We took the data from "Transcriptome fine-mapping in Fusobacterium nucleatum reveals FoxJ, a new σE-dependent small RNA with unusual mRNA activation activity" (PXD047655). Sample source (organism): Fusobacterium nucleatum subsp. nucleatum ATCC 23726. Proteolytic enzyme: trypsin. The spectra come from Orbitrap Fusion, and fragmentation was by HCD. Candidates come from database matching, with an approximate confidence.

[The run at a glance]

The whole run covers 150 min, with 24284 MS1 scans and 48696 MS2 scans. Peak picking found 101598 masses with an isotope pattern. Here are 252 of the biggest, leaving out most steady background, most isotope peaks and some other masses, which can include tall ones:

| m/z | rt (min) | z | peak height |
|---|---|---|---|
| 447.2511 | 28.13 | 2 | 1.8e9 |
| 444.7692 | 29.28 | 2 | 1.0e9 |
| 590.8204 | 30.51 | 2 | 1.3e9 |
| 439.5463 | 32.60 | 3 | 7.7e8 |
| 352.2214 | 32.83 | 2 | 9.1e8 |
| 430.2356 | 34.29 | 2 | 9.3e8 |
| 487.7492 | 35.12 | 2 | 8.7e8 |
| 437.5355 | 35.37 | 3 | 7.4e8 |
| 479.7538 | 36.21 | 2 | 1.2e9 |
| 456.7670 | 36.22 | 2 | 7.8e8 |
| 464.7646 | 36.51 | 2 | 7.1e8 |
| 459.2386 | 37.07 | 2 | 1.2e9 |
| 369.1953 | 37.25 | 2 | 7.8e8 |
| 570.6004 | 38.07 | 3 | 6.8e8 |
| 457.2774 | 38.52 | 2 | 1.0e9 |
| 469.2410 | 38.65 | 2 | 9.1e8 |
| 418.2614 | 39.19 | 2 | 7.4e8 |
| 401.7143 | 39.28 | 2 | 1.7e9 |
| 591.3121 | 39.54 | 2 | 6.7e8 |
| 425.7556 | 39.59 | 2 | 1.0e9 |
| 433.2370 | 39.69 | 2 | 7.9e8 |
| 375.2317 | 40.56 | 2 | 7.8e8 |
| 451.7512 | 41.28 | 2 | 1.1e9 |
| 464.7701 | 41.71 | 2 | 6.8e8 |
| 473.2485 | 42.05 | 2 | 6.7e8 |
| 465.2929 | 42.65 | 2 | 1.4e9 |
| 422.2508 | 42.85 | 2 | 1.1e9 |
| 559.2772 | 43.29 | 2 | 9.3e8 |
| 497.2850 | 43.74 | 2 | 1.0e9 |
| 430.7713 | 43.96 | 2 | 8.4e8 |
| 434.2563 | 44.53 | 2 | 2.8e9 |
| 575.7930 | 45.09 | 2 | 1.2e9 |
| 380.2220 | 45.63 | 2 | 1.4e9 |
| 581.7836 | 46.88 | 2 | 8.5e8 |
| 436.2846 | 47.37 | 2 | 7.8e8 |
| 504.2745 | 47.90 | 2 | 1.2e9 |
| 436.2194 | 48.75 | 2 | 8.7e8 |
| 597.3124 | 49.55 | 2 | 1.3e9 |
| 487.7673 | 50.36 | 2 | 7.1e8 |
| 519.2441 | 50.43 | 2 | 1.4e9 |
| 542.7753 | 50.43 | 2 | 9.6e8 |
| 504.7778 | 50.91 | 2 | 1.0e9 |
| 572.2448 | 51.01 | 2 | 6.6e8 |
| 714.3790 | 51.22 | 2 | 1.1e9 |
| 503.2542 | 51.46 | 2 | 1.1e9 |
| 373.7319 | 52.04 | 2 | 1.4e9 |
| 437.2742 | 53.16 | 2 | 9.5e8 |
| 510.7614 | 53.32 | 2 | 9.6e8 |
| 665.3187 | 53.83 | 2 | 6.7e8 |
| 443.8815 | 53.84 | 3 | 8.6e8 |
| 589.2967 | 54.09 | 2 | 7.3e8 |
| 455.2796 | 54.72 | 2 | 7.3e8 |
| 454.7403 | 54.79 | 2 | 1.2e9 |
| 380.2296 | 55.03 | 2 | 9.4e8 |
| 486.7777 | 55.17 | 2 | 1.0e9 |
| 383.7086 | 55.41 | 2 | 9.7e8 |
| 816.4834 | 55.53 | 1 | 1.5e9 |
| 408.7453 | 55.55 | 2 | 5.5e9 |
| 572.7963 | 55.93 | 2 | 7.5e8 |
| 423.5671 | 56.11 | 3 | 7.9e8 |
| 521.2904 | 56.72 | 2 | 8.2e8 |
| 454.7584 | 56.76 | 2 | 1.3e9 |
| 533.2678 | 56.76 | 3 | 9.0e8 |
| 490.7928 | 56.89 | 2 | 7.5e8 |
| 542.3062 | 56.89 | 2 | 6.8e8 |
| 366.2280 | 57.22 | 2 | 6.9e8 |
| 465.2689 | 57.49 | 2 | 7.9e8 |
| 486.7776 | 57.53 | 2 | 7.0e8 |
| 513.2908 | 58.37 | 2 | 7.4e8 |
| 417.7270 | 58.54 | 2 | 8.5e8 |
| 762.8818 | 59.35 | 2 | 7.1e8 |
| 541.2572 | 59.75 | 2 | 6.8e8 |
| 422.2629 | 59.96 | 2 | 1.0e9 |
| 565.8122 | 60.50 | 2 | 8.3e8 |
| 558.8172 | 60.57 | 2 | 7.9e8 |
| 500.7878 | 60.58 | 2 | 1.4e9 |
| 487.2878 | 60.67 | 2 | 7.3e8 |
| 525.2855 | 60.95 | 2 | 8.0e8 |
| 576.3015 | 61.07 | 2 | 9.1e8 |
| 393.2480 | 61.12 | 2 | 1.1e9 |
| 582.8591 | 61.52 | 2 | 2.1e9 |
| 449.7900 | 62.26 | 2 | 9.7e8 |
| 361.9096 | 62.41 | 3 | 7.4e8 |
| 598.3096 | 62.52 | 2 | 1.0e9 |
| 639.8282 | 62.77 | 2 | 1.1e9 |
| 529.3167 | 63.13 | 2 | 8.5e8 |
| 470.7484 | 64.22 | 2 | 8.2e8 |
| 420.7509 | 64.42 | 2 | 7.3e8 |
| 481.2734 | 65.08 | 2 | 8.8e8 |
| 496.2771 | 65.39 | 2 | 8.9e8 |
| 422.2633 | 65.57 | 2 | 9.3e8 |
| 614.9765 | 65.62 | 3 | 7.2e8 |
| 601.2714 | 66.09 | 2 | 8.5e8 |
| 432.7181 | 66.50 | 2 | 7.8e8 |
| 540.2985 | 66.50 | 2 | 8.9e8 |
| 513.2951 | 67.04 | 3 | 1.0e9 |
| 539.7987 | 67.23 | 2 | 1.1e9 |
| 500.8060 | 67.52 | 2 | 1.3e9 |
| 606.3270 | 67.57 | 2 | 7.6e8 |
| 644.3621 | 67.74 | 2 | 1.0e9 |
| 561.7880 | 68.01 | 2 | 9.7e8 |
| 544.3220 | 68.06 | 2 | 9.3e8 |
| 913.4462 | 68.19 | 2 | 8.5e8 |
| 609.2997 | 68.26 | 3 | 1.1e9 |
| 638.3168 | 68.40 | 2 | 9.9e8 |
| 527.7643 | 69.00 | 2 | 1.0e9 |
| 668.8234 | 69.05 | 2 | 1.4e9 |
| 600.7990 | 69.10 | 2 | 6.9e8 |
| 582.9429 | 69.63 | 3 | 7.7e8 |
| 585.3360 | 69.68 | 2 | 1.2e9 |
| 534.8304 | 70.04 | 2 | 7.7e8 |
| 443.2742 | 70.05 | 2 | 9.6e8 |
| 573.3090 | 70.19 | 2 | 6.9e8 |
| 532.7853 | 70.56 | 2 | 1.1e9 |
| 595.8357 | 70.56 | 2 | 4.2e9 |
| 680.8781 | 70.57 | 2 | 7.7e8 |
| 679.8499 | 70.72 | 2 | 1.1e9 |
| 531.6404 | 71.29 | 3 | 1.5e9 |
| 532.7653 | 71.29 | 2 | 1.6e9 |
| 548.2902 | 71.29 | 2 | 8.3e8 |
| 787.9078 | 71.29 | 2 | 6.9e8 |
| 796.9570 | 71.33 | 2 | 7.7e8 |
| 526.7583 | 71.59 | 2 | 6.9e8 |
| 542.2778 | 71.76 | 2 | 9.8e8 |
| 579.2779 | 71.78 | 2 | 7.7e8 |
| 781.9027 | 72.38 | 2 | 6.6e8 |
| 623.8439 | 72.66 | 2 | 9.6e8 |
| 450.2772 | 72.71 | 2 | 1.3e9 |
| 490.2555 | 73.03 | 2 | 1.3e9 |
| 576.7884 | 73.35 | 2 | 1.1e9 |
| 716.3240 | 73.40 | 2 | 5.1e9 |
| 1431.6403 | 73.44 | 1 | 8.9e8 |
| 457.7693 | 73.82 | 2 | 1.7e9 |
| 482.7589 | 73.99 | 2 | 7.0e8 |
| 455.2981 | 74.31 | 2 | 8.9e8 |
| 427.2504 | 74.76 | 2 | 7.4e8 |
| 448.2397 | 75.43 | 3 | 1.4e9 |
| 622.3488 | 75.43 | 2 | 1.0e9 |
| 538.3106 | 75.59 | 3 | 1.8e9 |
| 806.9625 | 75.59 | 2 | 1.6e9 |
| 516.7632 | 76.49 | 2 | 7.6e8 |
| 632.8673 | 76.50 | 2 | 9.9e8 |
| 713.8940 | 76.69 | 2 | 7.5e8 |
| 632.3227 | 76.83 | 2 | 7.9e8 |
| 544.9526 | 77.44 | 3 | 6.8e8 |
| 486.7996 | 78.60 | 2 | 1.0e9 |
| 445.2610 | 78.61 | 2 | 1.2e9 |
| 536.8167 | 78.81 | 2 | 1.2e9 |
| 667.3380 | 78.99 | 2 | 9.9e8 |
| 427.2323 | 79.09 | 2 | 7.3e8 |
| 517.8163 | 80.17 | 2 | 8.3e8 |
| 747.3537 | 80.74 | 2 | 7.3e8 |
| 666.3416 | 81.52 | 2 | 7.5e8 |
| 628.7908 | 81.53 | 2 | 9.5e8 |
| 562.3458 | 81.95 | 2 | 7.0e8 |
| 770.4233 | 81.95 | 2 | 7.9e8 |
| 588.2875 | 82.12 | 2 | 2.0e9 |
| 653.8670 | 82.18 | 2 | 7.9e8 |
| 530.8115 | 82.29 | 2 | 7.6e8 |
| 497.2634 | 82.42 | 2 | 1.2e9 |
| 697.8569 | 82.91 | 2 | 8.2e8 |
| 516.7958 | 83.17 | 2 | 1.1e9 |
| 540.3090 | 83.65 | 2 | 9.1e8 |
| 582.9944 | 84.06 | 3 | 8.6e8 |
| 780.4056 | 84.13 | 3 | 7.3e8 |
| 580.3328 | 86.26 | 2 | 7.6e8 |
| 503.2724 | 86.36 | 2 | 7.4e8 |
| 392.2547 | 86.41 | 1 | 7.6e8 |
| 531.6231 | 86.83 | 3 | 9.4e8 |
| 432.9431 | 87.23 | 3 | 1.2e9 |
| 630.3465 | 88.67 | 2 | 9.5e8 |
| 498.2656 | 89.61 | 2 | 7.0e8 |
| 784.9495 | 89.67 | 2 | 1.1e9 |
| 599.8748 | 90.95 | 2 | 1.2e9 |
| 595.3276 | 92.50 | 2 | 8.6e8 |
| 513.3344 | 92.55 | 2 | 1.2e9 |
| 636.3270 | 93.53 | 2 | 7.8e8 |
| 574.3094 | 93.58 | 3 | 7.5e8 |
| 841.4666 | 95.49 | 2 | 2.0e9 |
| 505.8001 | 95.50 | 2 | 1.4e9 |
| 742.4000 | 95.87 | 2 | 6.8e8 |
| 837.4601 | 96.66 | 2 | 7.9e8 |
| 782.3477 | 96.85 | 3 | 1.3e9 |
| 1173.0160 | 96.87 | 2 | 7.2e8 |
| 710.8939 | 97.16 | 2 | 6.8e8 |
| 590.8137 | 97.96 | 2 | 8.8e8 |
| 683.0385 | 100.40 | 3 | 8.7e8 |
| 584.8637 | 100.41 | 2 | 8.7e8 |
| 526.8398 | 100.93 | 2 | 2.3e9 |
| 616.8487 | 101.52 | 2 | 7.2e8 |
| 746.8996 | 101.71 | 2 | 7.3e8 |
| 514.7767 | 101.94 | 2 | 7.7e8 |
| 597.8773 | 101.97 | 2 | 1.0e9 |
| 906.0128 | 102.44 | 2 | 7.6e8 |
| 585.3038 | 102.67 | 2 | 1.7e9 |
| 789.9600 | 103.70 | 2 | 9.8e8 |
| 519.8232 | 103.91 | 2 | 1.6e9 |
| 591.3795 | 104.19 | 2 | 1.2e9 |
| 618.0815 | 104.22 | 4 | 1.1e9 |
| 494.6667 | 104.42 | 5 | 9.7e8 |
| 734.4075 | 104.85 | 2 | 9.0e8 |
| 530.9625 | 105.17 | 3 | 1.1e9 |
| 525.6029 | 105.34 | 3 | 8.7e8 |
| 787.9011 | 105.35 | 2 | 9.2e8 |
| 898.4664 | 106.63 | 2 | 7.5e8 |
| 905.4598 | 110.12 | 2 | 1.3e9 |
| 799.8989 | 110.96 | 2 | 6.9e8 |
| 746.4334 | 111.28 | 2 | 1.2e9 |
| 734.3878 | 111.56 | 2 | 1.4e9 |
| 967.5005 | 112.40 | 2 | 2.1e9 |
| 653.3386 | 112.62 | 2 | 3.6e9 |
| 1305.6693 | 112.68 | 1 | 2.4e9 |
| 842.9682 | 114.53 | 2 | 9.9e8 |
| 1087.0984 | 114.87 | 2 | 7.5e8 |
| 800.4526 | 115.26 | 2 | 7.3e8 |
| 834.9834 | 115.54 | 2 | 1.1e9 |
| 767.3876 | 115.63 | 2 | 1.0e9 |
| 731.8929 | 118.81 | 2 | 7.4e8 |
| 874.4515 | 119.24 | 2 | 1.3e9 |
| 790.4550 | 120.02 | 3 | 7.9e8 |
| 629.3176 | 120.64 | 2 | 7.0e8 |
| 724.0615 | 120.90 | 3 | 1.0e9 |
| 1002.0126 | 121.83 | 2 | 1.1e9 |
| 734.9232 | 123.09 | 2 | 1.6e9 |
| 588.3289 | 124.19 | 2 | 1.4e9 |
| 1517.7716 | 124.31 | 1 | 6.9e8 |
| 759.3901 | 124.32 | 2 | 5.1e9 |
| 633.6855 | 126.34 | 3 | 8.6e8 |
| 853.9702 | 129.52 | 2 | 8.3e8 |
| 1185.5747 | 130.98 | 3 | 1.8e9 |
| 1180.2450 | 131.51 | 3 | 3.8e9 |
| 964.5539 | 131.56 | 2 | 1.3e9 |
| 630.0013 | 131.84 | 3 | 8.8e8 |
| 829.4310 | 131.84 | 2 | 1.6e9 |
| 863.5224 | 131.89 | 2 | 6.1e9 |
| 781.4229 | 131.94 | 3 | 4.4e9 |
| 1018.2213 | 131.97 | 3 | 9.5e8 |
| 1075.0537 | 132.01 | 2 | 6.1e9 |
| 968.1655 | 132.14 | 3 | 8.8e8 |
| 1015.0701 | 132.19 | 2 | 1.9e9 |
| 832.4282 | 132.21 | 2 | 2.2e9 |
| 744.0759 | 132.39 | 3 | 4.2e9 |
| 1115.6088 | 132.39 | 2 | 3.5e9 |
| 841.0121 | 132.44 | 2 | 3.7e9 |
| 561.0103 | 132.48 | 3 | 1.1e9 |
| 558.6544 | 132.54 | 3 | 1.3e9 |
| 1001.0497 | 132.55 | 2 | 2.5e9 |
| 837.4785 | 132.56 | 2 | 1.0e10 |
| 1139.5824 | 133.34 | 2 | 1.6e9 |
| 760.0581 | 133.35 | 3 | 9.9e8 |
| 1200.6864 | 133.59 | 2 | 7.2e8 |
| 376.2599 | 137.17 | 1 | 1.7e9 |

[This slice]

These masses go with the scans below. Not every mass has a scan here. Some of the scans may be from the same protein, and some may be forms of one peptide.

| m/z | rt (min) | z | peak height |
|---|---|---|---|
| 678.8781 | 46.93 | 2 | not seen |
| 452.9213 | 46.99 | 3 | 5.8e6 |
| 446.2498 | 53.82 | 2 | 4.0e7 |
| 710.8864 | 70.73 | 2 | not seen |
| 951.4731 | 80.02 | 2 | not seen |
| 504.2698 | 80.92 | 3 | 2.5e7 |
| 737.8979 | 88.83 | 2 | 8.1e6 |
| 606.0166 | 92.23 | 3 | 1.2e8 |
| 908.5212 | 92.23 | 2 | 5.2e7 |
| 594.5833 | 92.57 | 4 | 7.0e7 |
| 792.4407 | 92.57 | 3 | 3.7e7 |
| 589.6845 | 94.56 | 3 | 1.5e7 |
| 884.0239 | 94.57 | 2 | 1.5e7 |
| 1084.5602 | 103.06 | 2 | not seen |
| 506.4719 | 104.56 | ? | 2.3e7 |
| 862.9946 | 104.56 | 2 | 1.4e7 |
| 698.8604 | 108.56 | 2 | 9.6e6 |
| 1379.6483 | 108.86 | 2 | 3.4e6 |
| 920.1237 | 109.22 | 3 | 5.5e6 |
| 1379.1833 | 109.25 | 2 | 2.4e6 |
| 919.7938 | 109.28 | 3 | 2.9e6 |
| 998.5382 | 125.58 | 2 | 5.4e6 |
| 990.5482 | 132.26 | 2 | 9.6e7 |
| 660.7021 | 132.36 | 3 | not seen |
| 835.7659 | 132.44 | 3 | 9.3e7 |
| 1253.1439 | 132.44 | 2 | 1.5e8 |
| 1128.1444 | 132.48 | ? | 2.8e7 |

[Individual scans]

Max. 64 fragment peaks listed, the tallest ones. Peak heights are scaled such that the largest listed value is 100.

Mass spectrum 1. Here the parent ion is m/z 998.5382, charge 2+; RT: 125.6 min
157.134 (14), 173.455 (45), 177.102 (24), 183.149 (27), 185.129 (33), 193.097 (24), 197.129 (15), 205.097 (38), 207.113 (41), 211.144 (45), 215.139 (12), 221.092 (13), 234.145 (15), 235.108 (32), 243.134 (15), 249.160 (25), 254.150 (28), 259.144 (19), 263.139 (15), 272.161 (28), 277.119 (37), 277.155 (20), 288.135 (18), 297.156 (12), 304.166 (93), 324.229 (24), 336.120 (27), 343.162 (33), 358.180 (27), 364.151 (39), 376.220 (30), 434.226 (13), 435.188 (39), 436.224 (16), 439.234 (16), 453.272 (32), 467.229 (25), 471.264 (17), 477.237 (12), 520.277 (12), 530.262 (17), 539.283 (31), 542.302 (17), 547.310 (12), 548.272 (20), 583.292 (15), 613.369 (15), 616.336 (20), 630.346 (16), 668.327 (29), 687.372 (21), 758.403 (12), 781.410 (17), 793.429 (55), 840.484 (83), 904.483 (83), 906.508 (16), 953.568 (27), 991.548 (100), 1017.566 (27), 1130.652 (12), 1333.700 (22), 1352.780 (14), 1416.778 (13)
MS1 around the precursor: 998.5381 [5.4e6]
Labelled peaks: y4 (434.226) | y5 (547.310) | y8 (904.483) | y9 (1017.566) | y10 (1130.652) | y13 (1416.778) | b2 (205.097) | b3 (304.166) | b4 (467.229) | y6-CH4SO (630.346) | y8-CH4SO (840.484) | y9-CH4SO (953.568) | y13-CH4SO (1352.780) | a2 (177.102) | a4 (439.234)
Proposed peptides: {"GFVYIANTIIPLM[+15.9949]LATDK": "90%"}
Probably mixed in: IASFEINDIPLIEYAASK, 2+, precursor 997.53. Ions: b2 (185.129) | y2 (234.145) | b3 (272.161) | y4 (376.220) | y5 (539.283) | b5 (548.272) | y6 (668.327) | y7 (781.410) | y9 (991.548) | y12 (1333.700)

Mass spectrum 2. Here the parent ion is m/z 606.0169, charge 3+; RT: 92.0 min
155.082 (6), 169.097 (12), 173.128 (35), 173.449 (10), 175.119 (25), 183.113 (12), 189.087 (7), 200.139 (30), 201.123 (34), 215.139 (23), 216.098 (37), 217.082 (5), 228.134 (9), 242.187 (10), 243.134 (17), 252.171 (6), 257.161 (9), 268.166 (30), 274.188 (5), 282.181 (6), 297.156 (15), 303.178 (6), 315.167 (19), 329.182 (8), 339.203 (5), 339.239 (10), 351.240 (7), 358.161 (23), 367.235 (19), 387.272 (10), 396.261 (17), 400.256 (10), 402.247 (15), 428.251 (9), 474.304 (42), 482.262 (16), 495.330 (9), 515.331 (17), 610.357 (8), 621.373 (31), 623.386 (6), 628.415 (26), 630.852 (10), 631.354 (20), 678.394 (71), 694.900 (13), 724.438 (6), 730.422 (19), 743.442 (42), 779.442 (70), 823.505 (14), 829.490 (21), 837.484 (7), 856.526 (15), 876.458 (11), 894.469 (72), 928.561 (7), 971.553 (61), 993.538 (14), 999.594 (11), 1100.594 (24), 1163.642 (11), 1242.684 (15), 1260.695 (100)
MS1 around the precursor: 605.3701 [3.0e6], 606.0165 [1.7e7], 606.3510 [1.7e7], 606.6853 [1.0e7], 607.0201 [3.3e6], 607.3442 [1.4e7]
Labelled peaks: y1 (175.119) | y2 (274.188) | y3 (387.272) | y4 (474.304) | y5 (621.373) | y6 (678.394) | y7 (779.442) | y8 (894.469) | y9 (993.538) | y11 (1163.642) | y12 (1260.695) | y12^2+ (630.852) | y13^2+ (694.900) | b2 (201.123) | b3 (315.167) | b4 (428.251) | b8 (823.505) | y2-NH3 (257.161) | y8-H2O (876.458) | y12-H2O (1242.684) | b2-H2O (183.113) | b3-H2O (297.156) | a2 (173.128) | a4 (400.256) | int PG (155.082) | int DT-CO (189.087) | int NI-CO (200.139) | int TN (216.098) | int DT (217.082) | int NI (228.134) | int IK (242.187) | int PGL (268.166) | int TNI (329.182) | int IKP (339.239) | int PGLV (367.235) | int IKPG (396.261) | int PGLVD (482.262)
Proposed peptides: {"VTNIKPGLVDTGFSLVR": "99%"}

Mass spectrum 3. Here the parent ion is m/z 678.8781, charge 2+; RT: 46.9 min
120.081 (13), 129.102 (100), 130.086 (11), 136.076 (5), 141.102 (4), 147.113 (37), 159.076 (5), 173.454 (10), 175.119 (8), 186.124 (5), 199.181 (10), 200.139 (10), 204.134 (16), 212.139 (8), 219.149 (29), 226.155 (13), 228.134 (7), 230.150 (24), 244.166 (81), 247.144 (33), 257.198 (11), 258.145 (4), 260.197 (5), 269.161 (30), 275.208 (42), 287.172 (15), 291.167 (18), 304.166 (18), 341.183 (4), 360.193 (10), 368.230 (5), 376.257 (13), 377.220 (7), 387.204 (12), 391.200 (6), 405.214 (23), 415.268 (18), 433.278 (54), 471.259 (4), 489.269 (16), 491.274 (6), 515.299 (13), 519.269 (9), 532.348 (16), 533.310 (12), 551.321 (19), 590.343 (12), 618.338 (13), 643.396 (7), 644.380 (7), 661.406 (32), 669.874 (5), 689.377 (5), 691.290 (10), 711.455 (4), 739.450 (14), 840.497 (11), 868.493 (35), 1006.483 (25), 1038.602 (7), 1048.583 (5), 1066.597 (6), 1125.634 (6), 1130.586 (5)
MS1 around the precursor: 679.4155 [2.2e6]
Labelled peaks: y1 (147.113) | y2 (204.134) | y3 (291.167) | y5 (489.269) | y10 (1130.586) | b6 (739.450) | b7 (868.493) | b9 (1066.597) | y1-H2O (129.102) | y1-NH3 (130.086) | y2-H2O (186.124) | y5-H2O (471.259) | b9-H2O (1048.583) | a2 (199.181) | a6 (711.455) | a7 (840.497) | a9 (1038.602) | parent-H2O^2+ (669.874)
Proposed peptides: {"LINRLEEPTSGK": "99%"}

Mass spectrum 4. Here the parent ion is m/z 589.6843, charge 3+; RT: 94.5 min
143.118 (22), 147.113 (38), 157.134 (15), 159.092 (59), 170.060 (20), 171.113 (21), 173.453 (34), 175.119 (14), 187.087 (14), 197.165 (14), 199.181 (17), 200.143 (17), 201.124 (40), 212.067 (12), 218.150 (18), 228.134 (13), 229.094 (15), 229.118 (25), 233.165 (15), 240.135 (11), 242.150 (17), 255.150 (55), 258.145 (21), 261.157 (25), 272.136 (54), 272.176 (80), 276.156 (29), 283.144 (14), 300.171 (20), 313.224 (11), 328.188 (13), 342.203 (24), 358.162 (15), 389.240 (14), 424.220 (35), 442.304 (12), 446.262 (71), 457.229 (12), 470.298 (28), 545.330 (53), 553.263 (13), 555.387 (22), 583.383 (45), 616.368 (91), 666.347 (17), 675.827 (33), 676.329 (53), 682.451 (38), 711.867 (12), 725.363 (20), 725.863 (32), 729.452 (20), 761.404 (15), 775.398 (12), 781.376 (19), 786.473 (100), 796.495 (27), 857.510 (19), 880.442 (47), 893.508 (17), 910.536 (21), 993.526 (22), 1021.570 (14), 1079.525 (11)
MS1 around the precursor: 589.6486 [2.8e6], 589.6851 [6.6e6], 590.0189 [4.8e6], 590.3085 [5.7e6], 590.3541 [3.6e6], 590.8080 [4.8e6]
Labelled peaks: y1 (147.113) | y2 (276.156) | y3 (389.240) | y4 (446.262) | y5 (545.330) | y6 (616.368) | y7 (729.452) | y8 (786.473) | y9 (857.510) | b4 (470.298) | b5 (583.383) | b6 (682.451) | b7 (796.495) | b8 (910.536) | y2-H2O (258.145) | y6-NH3^2+ (300.171) | b8-NH3 (893.508) | b10-NH3 (1021.570) | a4 (442.304) | a5 (555.387) | int AVG (228.134) | int AGL (242.150) | int IDI (342.203)
Proposed peptides: {"KIDILVNNAGLAVGLEK": "99%"}

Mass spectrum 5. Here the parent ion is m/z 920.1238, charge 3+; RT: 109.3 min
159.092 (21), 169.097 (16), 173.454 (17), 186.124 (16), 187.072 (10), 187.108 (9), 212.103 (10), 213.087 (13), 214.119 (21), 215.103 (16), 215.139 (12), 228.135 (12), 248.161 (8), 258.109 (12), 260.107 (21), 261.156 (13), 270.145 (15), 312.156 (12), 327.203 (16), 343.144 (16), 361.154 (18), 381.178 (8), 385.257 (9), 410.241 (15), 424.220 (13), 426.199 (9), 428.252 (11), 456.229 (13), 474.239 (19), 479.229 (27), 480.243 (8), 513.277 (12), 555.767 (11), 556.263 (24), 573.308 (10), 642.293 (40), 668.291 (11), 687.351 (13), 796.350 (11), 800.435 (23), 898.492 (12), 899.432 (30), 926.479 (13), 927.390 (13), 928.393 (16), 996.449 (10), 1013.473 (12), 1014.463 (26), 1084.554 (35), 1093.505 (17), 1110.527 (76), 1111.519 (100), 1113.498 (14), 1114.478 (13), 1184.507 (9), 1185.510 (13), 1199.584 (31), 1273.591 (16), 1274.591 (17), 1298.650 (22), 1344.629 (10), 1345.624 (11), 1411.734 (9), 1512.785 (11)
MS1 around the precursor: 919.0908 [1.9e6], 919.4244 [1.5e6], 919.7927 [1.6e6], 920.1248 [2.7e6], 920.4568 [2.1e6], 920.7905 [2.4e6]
Labelled peaks: y2 (248.161) | y4 (479.229) | y5 (642.293) | y8 (899.432) | y9 (1013.473) | y10 (1110.527) | y10^2+ (555.767) | y11 (1273.591) | y12 (1344.629) | b2 (260.107) | b3 (361.154) | b4 (474.239) | b5 (573.308) | b6 (687.351) | b7 (800.435) | y9-NH3 (996.449) | y10-NH3 (1093.505) | b3-H2O (343.144) | b4-H2O (456.229) | b9-H2O (926.479) | int VAG (228.135) | int AGE (258.109) | int IVN (327.203) | int TIVN (428.252) | y11 isotope (1274.591) | y12 isotope (1345.624)
Proposed peptides: {"VC[+57.0215]TIVNIGSVAGEIAYPNGSIYC[+57.0215]ATK isolated at M+1": "80%", "other": "20%"}

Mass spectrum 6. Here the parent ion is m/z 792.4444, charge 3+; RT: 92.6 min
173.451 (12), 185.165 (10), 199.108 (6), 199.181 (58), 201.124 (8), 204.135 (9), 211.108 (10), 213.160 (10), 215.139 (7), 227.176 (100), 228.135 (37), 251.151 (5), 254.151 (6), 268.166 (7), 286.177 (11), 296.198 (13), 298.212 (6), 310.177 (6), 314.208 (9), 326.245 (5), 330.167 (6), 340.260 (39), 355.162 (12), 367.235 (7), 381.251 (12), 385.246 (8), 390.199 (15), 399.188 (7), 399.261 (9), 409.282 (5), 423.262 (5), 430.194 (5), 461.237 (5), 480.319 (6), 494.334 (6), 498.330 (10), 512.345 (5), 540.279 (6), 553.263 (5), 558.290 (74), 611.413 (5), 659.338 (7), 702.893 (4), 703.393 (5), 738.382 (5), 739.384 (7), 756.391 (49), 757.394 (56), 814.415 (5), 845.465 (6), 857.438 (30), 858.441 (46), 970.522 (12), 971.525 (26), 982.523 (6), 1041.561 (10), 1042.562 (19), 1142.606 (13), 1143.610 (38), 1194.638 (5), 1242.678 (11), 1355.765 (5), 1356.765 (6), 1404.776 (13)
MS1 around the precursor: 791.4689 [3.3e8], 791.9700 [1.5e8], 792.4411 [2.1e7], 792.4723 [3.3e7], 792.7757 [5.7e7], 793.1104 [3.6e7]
Labelled peaks: y2 (310.177) | y3 (423.262) | y10 (1194.638) | y12 (1404.776) | y12^2+ (702.893) | b2 (228.135) | b2-NH3 (211.108) | y12^2+ isotope (703.393)
Proposed peptides: {"VQITDLSITPLHQANAIHIYK": "90%"}
Probably mixed in: LILVTAITPTPAGEGK, 2+, precursor 790.97. Ions: y2 (204.135) | b2 (227.176) | b3 (340.260) | y4 (390.199) | y5 (461.237) | y6 (558.290) | b6 (611.413) | y7 (659.338) | y8 (756.391) | y9 (857.438) | y10 (970.522) | y11 (1041.561) | y12 (1142.606)

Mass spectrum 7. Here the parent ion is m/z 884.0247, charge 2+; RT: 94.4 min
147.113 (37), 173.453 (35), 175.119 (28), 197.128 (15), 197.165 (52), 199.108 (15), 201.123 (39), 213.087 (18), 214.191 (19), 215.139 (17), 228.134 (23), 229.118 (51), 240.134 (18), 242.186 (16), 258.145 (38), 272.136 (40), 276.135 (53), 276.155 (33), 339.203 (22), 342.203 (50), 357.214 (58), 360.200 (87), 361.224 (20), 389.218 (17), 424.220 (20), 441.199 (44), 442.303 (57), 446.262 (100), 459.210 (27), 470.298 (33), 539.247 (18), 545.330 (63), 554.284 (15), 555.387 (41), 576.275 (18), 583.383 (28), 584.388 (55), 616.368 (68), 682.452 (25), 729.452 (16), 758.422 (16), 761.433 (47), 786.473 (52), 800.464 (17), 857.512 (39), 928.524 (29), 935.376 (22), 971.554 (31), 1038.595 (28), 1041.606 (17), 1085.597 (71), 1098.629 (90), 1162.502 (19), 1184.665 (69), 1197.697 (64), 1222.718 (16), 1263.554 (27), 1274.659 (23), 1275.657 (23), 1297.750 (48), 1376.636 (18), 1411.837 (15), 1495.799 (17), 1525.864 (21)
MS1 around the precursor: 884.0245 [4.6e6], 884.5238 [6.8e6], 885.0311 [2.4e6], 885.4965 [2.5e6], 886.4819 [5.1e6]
Same neutral mass as scan 4, in a different charge state and at about the same time. Recurring here: that scan's y1, y2, y4, y5, y6, y7, y8 and y9.
Labelled peaks: y1 (147.113) | y2 (276.155) | y4 (446.262) | y5 (545.330) | y6 (616.368) | y7 (729.452) | y8 (786.473) | y9 (857.512) | y10 (971.554) | y11 (1085.597) | y12 (1184.665) | y13 (1297.750) | y15 (1525.864) | b2 (242.186) | b3 (357.214) | b4 (470.298) | b5 (583.383) | b6 (682.452) | b10 (1038.595) | b12 (1222.718) | y2-H2O (258.145) | b3-H2O (339.203) | a2 (214.191) | a4 (442.303) | a5 (555.387) | int ID-CO (201.123) | int AVG (228.134) | int ID (229.118) | int IDI (342.203)
Proposed peptides: {"KIDILVNNAGLAVGLEK": "99%"}

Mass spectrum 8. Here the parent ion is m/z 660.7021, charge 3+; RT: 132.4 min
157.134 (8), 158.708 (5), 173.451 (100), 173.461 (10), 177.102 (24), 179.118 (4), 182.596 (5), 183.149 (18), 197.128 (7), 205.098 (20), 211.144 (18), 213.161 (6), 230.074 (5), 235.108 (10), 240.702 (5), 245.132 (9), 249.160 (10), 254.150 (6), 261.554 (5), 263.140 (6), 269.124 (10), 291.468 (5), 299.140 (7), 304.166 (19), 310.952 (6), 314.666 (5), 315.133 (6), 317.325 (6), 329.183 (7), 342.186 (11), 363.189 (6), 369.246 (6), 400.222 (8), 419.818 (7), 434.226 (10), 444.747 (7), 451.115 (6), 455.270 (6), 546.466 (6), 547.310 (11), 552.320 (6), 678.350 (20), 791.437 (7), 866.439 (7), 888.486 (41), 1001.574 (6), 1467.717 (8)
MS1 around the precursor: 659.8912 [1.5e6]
Compared with scan 1, the neutral mass is about 15.98 Da lighter. Shared peaks include scan 1's b2, b3, y4 and y5. Shifted by that mass: that scan's y8 to 888.486, y9 to 1001.574.
Labelled peaks: y3 (363.189) | y4 (434.226) | y5 (547.310) | y6 (678.350) | y7 (791.437) | y8 (888.486) | y8^2+ (444.747) | y9 (1001.574) | b2 (205.098) | b3 (304.166) | b8 (866.439) | a2 (177.102) | int NTI (329.183) | int PLM (342.186) | int IANT (400.222) | int IPLM (455.270)
Proposed peptides: {"GFVYIANTIIPLMLATDK": "99%"}

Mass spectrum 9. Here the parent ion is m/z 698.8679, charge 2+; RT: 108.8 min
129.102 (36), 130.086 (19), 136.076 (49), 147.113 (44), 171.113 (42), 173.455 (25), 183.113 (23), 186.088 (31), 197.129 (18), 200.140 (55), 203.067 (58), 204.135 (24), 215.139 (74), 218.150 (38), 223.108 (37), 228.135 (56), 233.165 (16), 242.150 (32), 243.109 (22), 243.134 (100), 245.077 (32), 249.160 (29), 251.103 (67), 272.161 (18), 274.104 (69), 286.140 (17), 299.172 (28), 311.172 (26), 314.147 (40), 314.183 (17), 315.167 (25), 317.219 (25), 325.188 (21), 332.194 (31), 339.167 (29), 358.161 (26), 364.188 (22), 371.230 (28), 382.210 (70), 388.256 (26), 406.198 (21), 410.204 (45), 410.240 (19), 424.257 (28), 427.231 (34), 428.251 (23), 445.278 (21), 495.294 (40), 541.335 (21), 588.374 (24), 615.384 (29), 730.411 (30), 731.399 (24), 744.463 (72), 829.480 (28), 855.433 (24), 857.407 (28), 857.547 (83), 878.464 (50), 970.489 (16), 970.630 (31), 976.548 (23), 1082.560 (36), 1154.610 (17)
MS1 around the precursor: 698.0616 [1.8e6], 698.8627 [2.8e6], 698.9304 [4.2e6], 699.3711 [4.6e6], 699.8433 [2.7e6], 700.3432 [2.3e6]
Labelled peaks: y1 (147.113) | y6 (731.399) | y7 (878.464) | y9 (1154.610) | b2 (243.134) | b3 (406.198) | y1-H2O (129.102) | y1-NH3 (130.086) | y3-H2O (371.230) | a2 (215.139) | Y immonium (136.076)
Proposed peptides: {"IEYIFNLDEIK": "90%"}
Probably mixed in: SDAFFVDGLLQGK, 2+, precursor 698.86. Ions: b2 (203.067) | y2 (204.135) | b3 (274.104) | y3 (332.194) | y4 (445.278) | y6 (615.384) | y7 (730.411) | y8 (829.480) | y9 (976.548)

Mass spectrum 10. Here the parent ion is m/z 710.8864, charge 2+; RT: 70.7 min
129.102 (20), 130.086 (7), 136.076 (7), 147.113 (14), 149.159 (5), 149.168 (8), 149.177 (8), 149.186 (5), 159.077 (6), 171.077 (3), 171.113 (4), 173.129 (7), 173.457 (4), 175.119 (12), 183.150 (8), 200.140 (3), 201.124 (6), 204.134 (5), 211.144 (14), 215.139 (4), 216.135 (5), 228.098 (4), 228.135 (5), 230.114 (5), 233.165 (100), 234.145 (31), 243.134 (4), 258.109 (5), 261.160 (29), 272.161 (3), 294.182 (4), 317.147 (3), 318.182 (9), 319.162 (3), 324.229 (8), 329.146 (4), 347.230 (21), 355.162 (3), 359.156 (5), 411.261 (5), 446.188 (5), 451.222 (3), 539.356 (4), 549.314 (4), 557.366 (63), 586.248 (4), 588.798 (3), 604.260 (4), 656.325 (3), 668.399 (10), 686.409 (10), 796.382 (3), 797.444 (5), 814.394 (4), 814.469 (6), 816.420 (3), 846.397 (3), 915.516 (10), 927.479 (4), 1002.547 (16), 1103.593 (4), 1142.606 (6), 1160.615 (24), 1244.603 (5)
Labelled peaks: y1 (147.113) | y2 (234.145) | y3 (347.230) | y5 (557.366) | y6 (686.409) | y7 (814.469) | y8 (915.516) | y9 (1002.547) | y10 (1103.593) | y11 (1160.615) | b2 (261.160) | b3 (318.182) | y1-H2O (129.102) | y1-NH3 (130.086) | y2-H2O (216.135) | y5-H2O (539.356) | y6-H2O (668.399) | y7-NH3 (797.444) | y11-H2O (1142.606) | b8-H2O (846.397) | a2 (233.165) | int GT (159.077) | int LG (171.113) | int IS-CO (173.129) | int PI-CO (183.150) | int IS (201.124) | int PI (211.144) | int TQ (230.114) | int QE (258.109) | int LGT (272.161) | int STQ (317.147) | int PII (324.229) | int QEP (355.162) | int TQE (359.156) | int PIIS (411.261) | int STQE (446.188)
Proposed peptides: {"FLGTSTQEPIISK": "99%"}

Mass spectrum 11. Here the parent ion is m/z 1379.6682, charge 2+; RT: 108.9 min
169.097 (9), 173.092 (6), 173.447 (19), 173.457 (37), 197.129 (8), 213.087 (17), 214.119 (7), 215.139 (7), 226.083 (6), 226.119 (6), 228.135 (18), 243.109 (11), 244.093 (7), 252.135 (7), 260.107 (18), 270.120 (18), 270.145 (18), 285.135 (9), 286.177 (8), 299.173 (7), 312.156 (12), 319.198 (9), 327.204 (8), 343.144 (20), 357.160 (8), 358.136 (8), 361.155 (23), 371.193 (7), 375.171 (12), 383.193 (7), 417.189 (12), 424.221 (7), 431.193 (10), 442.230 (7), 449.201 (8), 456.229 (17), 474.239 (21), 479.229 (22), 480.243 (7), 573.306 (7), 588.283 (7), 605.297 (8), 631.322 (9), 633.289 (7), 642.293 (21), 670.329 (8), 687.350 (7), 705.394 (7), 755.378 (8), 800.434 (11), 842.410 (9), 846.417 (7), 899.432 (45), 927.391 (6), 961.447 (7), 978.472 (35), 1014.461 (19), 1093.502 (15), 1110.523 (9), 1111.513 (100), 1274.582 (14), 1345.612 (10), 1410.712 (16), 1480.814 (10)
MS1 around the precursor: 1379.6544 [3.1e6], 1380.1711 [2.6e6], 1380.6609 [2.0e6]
Labelled peaks: y3 (319.198) | y4 (479.229) | y5 (642.293) | y6 (755.378) | y7 (842.410) | y8 (899.432) | y9 (1014.461) | y10 (1111.513) | y11 (1274.582) | y12 (1345.612) | b2 (260.107) | b3 (361.155) | b4 (474.239) | b5 (573.306) | b6 (687.350) | b7 (800.434) | y10-H2O (1093.502) | b3-H2O (343.144) | b4-H2O (456.229) | b6-NH3 (670.329) | int AT (173.092) | int TI-H2O (197.129) | int PN[+0.9840] (213.087) | int VN (214.119) | int TI (215.139) | int NI (228.135) | int IVN (327.204) | int C[+57.0215]TI-H2O (357.160) | int AGEI (371.193) | int C[+57.0215]TI (375.171) | int PN[+0.9840]GSIY (633.289)
Proposed peptides: {"VC[+57.0215]TIVNIGSVAGEIAYPN[+0.9840]GSIYC[+57.0215]ATK": "99%"}

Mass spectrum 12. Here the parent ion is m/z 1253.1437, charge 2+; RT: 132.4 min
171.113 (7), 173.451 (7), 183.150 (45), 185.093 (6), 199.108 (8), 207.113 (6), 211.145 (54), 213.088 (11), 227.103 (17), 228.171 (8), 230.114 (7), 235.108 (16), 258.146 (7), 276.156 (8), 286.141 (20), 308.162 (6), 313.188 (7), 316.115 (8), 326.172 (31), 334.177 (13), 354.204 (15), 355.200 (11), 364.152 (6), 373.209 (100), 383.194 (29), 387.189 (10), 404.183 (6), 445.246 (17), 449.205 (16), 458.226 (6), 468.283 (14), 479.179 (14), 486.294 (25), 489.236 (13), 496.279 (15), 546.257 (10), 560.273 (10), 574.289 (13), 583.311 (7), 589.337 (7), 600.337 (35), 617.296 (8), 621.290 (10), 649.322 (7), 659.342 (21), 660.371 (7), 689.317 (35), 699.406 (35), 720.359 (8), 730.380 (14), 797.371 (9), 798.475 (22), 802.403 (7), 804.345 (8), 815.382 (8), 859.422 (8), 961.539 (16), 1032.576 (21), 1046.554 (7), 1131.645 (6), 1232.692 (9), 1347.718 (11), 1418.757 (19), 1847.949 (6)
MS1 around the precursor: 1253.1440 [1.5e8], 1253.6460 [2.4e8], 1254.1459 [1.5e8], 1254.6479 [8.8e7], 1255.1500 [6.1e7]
Labelled peaks: y2 (276.156) | y3 (373.209) | y4 (486.294) | y5 (600.337) | y6 (699.406) | y7 (798.475) | y8 (961.539) | y9 (1032.576) | y10 (1131.645) | y11 (1232.692) | y12 (1347.718) | y13 (1418.757) | b2 (171.113) | b3 (286.141) | b4 (383.194) | b5 (496.279) | b6 (659.342) | b7 (730.380) | b8 (859.422) | y3-H2O (355.200) | y4-H2O (468.283) | y5-NH3 (583.311) | a3 (258.146) | int PL-CO (183.150) | int DP-CO (185.093) | int PE-CO (199.108) | int YA-CO (207.113) | int PL (211.145) | int DP (213.088) | int PE (227.103) | int YA (235.108) | int VVN (313.188) | int AED (316.115) | int IDP (326.172) | int VAY (334.177) | int YAE (364.152) | int ADTV (387.189) | int PLYA (445.246) | int YAED (479.179) | int DPLY (489.236) | int PLYAE (574.289) | int PLYAED (689.317)
Proposed peptides: {"GIDPLYAEDIADTVAYVVNLPEK": "99%"}

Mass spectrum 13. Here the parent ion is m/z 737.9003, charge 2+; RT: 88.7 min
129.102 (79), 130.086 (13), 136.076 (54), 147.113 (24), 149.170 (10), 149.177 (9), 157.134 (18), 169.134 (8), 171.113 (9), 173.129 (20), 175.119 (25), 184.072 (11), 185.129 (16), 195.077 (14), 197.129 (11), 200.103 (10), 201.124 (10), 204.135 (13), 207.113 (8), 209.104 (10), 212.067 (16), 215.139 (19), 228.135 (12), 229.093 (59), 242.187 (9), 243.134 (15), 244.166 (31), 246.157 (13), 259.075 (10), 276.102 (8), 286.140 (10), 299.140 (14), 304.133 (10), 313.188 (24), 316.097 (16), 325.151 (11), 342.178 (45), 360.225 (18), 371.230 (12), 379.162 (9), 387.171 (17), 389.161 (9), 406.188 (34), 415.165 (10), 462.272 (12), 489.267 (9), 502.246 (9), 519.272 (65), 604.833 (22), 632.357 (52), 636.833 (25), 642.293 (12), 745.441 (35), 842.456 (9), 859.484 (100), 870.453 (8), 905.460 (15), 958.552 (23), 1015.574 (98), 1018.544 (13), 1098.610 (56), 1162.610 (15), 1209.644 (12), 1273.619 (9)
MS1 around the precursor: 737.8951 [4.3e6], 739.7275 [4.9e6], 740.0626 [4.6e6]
Labelled peaks: y1 (175.119) | y2 (246.157) | y3 (406.188) | y4 (519.272) | y5 (632.357) | y6 (745.441) | y7 (859.484) | y8 (958.552) | y9 (1015.574) | y10 (1162.610) | b2 (185.129) | b3 (313.188) | y3-NH3 (389.161) | y4-NH3 (502.246) | y7-NH3 (842.456) | y10-CH4SO (1098.610) | a2 (157.134) | int M[+15.9949]GV (304.133)
Proposed peptides: {"LAQM[+15.9949]GVNLILC[+57.0215]AR": "99%"}

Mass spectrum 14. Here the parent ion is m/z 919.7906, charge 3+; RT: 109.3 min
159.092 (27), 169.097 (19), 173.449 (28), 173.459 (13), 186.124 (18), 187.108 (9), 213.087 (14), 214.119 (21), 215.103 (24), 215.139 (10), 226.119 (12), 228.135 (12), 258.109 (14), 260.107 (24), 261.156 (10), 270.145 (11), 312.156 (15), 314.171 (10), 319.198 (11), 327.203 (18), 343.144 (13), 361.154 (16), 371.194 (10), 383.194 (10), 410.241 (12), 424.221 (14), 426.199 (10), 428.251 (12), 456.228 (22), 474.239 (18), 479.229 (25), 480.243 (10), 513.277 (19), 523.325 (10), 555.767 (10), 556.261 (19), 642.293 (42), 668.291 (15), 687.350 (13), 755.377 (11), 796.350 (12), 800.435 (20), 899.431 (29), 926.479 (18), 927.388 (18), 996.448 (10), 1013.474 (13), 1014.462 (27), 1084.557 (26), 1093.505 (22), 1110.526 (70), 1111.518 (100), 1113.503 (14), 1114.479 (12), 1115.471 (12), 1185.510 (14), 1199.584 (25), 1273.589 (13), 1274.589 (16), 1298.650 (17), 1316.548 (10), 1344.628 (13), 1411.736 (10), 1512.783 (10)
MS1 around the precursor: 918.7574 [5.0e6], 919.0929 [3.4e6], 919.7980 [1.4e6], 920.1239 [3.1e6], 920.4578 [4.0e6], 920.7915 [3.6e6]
Against scan 11, this peptide measures about 0.97 Da lighter. Recurring here: that scan's b4, b6, b7, y3, y4, y5, y6 and y8. Moved by the same mass: scan 11's y9 to 1013.474, y10 to 1110.526, y11 to 1273.589, y12 to 1344.628.
Labelled peaks: y3 (319.198) | y4 (479.229) | y5 (642.293) | y6 (755.377) | y8 (899.431) | y9 (1013.474) | y10 (1110.526) | y10^2+ (555.767) | y11 (1273.589) | y12 (1344.628) | b2 (260.107) | b3 (361.154) | b4 (474.239) | b6 (687.350) | b7 (800.435) | y9-NH3 (996.448) | y10-NH3 (1093.505) | b3-H2O (343.144) | b4-H2O (456.228) | b9-H2O (926.479) | int VAG (228.135) | int AGE (258.109) | int EIA (314.171) | int IVN (327.203) | int AGEI (371.194) | int TIVN (428.251) | y11 isotope (1274.589)
Proposed peptides: {"VC[+57.0215]TIVNIGSVAGEIAYPNGSIYC[+57.0215]ATK": "99%"}

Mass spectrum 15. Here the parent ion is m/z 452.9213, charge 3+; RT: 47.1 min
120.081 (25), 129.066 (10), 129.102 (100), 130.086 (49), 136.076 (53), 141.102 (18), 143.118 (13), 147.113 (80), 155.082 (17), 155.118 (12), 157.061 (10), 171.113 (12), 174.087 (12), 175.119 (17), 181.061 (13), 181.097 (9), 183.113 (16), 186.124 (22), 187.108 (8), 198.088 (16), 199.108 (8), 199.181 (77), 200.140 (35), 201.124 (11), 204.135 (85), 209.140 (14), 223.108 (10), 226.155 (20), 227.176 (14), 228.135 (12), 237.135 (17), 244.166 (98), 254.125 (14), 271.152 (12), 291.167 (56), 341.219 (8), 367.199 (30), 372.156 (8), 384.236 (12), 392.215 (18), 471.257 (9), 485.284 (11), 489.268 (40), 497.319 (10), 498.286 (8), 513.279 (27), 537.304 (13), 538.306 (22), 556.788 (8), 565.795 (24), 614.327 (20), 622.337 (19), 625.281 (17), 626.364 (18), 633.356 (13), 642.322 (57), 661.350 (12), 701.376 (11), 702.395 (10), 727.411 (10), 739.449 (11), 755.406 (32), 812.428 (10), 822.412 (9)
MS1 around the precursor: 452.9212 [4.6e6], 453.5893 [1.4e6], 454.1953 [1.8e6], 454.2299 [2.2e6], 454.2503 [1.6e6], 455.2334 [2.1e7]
Same neutral mass as scan 3, in a different charge state and at about the same time. Shared peaks include that scan's b6, y1, y2, y3 and y5.
Labelled peaks: y1 (147.113) | y2 (204.135) | y3 (291.167) | y4 (392.215) | y5 (489.268) | y10^2+ (565.795) | y11^2+ (622.337) | b2 (227.176) | b3 (341.219) | b4 (497.319) | b6 (739.449) | y1-H2O (129.102) | y1-NH3 (130.086) | y2-H2O (186.124) | y2-NH3 (187.108) | y5-H2O (471.257) | y10-H2O^2+ (556.788) | a2 (199.181) | int INR (384.236) | int NRLE (513.279)
Proposed peptides: {"LINRLEEPTSGK": "99%"}

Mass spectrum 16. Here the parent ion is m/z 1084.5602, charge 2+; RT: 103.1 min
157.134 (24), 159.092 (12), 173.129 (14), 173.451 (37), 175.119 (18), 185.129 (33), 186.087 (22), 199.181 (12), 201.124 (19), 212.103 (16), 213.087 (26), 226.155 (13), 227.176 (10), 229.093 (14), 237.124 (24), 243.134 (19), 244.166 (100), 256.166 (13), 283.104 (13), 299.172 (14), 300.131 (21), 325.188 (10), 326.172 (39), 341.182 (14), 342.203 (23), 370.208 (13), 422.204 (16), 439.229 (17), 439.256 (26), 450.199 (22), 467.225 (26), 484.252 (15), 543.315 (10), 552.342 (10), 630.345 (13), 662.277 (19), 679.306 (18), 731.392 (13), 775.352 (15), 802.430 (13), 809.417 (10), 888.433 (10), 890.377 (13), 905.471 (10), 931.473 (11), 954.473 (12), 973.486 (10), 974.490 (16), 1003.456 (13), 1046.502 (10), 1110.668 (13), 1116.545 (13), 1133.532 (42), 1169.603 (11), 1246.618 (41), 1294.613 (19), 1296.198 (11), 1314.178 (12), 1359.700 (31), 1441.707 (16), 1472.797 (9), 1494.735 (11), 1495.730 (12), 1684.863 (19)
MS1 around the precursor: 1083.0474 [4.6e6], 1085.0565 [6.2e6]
Labelled peaks: y2 (244.166) | y5 (543.315) | y6 (630.345) | y7 (731.392) | y8 (802.430) | y9 (931.473) | y10 (1046.502) | y11 (1133.532) | y12 (1246.618) | y13 (1359.700) | y14 (1472.797) | y16 (1684.863) | b2 (185.129) | b3 (256.166) | b4 (370.208) | b5 (484.252) | b8 (809.417) | y2-H2O (226.155) | y3-H2O (341.182) | b5-NH3 (467.225) | b7-NH3 (679.306) | b9-NH3 (905.471) | a2 (157.134) | int LS-CO (173.129) | int AN (186.087) | int IL-CO (199.181) | int LS (201.124) | int NP (212.103) | int PD (213.087) | int IL (227.176) | int NN (229.093) | int LAN (299.172) | int ANN (300.131) | int PDI (326.172) | int DIL (342.203) | int PDIL (439.256) | int PDILL (552.342)
Proposed peptides: {"ALANNPDILLSDEATSALDPK": "99%"}

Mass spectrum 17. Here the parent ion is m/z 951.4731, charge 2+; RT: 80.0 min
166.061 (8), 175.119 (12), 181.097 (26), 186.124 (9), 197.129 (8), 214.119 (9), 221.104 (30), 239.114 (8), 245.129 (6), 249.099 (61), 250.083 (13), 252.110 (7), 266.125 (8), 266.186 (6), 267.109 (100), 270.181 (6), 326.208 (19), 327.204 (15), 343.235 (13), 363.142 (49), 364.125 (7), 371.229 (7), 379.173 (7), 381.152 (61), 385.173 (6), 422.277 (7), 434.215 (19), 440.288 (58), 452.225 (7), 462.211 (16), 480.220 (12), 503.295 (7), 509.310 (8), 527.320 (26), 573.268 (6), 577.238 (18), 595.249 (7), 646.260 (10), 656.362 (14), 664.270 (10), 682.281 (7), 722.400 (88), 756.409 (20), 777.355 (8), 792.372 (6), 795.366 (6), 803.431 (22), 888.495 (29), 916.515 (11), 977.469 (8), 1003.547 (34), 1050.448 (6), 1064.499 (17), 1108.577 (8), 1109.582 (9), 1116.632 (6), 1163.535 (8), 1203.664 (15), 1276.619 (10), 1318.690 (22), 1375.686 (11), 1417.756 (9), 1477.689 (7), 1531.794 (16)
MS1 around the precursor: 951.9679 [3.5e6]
Labelled peaks: y1 (175.119) | y8 (1050.448) | y9 (1163.535) | y10 (1276.619) | y11 (1375.686) | y9-H2O^2+ (573.268)
Proposed peptides: {"GNQAGVVILEENENYPR": "90%"}

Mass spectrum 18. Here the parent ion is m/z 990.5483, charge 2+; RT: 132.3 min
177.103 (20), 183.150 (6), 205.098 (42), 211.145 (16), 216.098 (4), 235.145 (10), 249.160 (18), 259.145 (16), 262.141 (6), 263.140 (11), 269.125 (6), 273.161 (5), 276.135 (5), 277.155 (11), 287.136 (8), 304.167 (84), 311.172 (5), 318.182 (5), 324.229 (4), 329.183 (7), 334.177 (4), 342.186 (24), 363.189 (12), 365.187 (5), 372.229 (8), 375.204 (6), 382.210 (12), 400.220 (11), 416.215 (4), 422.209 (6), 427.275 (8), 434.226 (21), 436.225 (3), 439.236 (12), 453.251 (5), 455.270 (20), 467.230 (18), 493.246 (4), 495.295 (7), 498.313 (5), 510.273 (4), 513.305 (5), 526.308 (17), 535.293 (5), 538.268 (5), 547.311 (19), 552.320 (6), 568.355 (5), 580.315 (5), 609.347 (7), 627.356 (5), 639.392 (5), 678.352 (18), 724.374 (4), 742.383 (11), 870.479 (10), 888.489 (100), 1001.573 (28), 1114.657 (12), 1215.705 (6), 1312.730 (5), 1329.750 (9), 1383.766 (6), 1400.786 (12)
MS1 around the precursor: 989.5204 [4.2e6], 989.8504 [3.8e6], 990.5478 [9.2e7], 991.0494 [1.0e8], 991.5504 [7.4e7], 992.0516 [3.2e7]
The same neutral mass as scan 8, in a different charge state and at about the same time. Shared peaks include that scan's b2, b3, y3, y4, y5, y6, y8 and y9.
Labelled peaks: y2 (262.141) | y3 (363.189) | y4 (434.226) | y5 (547.311) | y6 (678.352) | y8 (888.489) | y9 (1001.573) | y10 (1114.657) | y11 (1215.705) | y12 (1329.750) | y13 (1400.786) | b2 (205.098) | b3 (304.167) | b4 (467.230) | b5 (580.315) | y4-H2O (416.215) | y8-H2O (870.479) | y12-NH3 (1312.730) | y13-NH3 (1383.766) | a2 (177.103) | a4 (439.236) | a5 (552.320) | int IP-CO (183.150) | int IP (211.145) | int NT (216.098) | int VY-CO (235.145) | int YI-CO (249.160) | int VY (263.140) | int ANT-H2O (269.125) | int YI (277.155) | int ANT (287.136) | int NTI-H2O (311.172) | int IIP (324.229) | int NTI (329.183) | int PLM (342.186) | int IANT (400.220) | int IPLM (455.270) | int PLMLA (526.308) | int PLMLAT (627.356)
Proposed peptides: {"GFVYIANTIIPLMLATDK": "99%"}

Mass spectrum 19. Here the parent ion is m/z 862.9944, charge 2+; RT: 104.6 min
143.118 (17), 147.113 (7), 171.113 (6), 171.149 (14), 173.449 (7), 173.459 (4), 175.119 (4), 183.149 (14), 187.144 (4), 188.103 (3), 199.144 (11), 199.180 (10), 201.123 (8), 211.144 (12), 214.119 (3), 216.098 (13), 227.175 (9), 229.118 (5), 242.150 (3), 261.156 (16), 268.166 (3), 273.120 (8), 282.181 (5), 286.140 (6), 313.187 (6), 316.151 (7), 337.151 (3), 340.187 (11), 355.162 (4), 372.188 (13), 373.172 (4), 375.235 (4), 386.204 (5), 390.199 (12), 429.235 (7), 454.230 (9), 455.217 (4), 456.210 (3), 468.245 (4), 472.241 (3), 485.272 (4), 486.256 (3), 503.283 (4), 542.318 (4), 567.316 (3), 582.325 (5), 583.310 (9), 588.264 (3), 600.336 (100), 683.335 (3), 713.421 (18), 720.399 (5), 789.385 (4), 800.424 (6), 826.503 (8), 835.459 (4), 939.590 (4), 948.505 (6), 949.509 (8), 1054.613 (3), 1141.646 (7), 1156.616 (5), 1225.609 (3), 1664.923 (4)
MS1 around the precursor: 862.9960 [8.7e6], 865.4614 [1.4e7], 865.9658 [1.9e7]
Labelled peaks: y1 (147.113) | y2 (261.156) | y3 (390.199) | y4 (503.283) | y5 (600.336) | y6 (713.421) | y7 (826.503) | y8 (939.590) | y9 (1054.613) | y10 (1141.646) | b2 (199.144) | b3 (313.187) | y3-H2O (372.188) | y3-NH3 (373.172) | y4-H2O (485.272) | y4-NH3 (486.256) | y5-H2O (582.325) | y5-NH3 (583.310) | b5-NH3 (454.230) | b6-NH3 (567.316) | a2 (171.149) | int GL-CO (143.118) | int GL (171.113) | int IP-CO (183.149) | int NT-CO (188.103) | int II-CO (199.180) | int LS (201.123) | int IP (211.144) | int VN (214.119) | int NT (216.098) | int II (227.175) | int DI (229.118) | int NTG (273.120) | int LSD (316.151) | int PIE (340.187) | int NTGL (386.204) | int LSDI (429.235)
Proposed peptides: {"VVNTGLSDIIIPIENK": "99%"}

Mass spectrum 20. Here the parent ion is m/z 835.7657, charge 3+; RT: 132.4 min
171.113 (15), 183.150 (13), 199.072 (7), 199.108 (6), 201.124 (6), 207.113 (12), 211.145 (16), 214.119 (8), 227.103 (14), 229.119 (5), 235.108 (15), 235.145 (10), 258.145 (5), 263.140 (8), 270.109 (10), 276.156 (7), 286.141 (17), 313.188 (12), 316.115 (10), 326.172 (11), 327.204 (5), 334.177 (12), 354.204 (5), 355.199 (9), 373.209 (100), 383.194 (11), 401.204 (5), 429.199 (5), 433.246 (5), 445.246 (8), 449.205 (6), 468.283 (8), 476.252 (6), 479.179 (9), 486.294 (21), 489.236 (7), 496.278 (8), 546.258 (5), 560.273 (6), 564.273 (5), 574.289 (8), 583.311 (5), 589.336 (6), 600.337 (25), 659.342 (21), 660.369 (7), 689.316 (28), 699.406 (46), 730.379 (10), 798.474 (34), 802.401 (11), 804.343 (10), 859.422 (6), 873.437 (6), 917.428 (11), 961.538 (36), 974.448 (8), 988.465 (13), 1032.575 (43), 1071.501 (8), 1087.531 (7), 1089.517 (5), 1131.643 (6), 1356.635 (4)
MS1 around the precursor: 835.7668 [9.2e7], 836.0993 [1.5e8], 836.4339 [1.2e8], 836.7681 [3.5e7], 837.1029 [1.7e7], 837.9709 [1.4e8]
The same neutral mass as scan 12, at another charge and at about the same time. Shared peaks include scan 12's y3, y4, y5, y6, y7, y8, y9 and y10.
Labelled peaks: y2 (276.156) | y3 (373.209) | y4 (486.294) | y5 (600.337) | y6 (699.406) | y7 (798.474) | y8 (961.538) | y9 (1032.575) | y10 (1131.643) | b2 (171.113) | b3 (286.141) | b4 (383.194) | b5 (496.278) | b6 (659.342) | b7 (730.379) | b8 (859.422) | b9 (974.448) | b10 (1087.531) | y3-H2O (355.199) | y4-H2O (468.283) | y5-NH3 (583.311) | b13-H2O (1356.635) | a3 (258.145) | int PL-CO (183.150) | int PE-CO (199.108) | int TV (201.124) | int YA-CO (207.113) | int PL (211.145) | int VN (214.119) | int PE (227.103) | int ID (229.119) | int YA (235.108) | int YV-CO (235.145) | int YV (263.140) | int VVN (313.188) | int AED (316.115) | int IDP (326.172) | int VNL (327.204) | int VAY (334.177) | int IADT (401.204) | int AEDI (429.199) | int VAYV (433.246) | int PLYA (445.246) | int YVVN (476.252) | int YAED (479.179) | int DPLY (489.236) | int PLYAE (574.289) | int PLYAED (689.316)
Proposed peptides: {"GIDPLYAEDIADTVAYVVNLPEK": "99%"}

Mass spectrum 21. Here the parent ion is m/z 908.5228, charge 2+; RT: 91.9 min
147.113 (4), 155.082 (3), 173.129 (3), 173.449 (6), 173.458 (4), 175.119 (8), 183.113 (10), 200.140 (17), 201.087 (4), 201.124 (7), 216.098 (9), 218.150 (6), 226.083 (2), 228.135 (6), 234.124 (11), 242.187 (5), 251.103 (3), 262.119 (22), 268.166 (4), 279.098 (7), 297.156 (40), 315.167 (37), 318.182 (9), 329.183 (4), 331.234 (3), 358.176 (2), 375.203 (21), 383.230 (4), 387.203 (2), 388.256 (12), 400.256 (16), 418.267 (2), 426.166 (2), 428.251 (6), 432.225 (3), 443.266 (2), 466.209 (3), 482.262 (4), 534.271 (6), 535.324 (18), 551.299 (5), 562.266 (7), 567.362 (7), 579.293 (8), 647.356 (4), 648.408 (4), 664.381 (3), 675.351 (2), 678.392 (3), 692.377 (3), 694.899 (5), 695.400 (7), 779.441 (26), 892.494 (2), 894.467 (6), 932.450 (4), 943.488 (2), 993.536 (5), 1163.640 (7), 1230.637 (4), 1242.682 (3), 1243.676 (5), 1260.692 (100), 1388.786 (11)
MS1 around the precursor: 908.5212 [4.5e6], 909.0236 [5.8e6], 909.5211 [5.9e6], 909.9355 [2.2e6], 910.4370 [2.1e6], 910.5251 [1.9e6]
Same neutral mass as scan 2, at another charge and at about the same time. The peaks in common include scan 2's y1, y6, y7, y8, y9, y11, y12 and y13^2+.
Labelled peaks: y1 (175.119) | y6 (678.392) | y7 (779.441) | y8 (894.467) | y9 (993.536) | y11 (1163.640) | y12 (1260.692) | y13 (1388.786) | y13^2+ (694.899) | b2 (201.124) | b3 (315.167) | b4 (428.251) | y12-H2O (1242.682) | y12-NH3 (1243.676) | b2-H2O (183.113) | b3-H2O (297.156) | a2 (173.129) | a4 (400.256) | int PG (155.082) | int NI-CO (200.140) | int TN (216.098) | int NI (228.135) | int IK (242.187) | int PGL (268.166) | int TNI (329.183) | int PGLVD (482.262) | y13^2+ isotope (695.400)
Proposed peptides: {"VTNIKPGLVDTGFSLVR": "99%"}

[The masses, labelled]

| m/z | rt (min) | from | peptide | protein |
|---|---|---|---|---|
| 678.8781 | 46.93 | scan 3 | LINRLEEPTSGK | metN |
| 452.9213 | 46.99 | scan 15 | LINRLEEPTSGK | metN |
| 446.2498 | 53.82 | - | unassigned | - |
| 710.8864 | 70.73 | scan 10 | FLGTSTQEPIISK | metN |
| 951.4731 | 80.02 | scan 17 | GNQAGVVILEENENYPR | phzF |
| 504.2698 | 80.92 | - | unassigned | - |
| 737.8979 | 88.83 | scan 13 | LAQM[+15.9949]GVNLILC[+57.0215]AR | sdh2 |
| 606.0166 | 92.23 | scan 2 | VTNIKPGLVDTGFSLVR | sdh2 |
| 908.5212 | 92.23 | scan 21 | VTNIKPGLVDTGFSLVR | sdh2 |
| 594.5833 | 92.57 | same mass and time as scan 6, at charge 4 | VQITDLSITPLHQANAIHIYK | sdh2 |
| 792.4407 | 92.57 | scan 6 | VQITDLSITPLHQANAIHIYK | sdh2 |
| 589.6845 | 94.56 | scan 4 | KIDILVNNAGLAVGLEK | sdh2 |
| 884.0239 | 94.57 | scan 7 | KIDILVNNAGLAVGLEK | sdh2 |
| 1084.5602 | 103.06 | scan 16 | ALANNPDILLSDEATSALDPK | metN |
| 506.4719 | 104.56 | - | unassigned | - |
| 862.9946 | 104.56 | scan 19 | VVNTGLSDIIIPIENK | phzF |
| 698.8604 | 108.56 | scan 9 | IEYIFNLDEIK | phzF |
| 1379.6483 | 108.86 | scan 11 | VC[+57.0215]TIVNIGSVAGEIAYPN[+0.9840]GSIYC[+57.0215]ATK | sdh2 |
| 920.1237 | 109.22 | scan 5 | VC[+57.0215]TIVNIGSVAGEIAYPNGSIYC[+57.0215]ATK isolated at M+1 (uncertain) | sdh2, if the peptide is right |
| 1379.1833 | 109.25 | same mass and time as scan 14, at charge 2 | VC[+57.0215]TIVNIGSVAGEIAYPNGSIYC[+57.0215]ATK | sdh2 |
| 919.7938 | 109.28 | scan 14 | VC[+57.0215]TIVNIGSVAGEIAYPNGSIYC[+57.0215]ATK | sdh2 |
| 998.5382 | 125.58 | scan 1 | GFVYIANTIIPLM[+15.9949]LATDK | sdh2 |
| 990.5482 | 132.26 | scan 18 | GFVYIANTIIPLMLATDK | sdh2 |
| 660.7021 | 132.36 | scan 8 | GFVYIANTIIPLMLATDK | sdh2 |
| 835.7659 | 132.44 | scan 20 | GIDPLYAEDIADTVAYVVNLPEK | sdh2 |
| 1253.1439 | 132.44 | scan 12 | GIDPLYAEDIADTVAYVVNLPEK | sdh2 |
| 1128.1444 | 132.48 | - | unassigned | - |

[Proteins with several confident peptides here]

- Scans 1, 2, 4, 6, 7, 8, 11, 12, 13, 14, 18, 20 and 21: 7 peptides of Oxidoreductase, short chain dehydrogenase/reductase family protein (sdh2, D5RB91). These scans cover residues 28-40, 86-102, 121-164, 185-201 and 215-258 of its 260 residues. Scan 5 may belong here too.
- Scans 3, 10, 15 and 16: 3 peptides of Methionine import ATP-binding protein MetN (metN, Q8RFN2). These scans cover residues 47-58, 151-171 and 264-276 of its 335 residues.
- Scans 9, 17 and 19: 3 peptides of Phenazine biosynthesis protein, PhzF family (phzF, D5RB85). These scans cover residues 23-39, 129-139 and 160-175 of its 293 residues.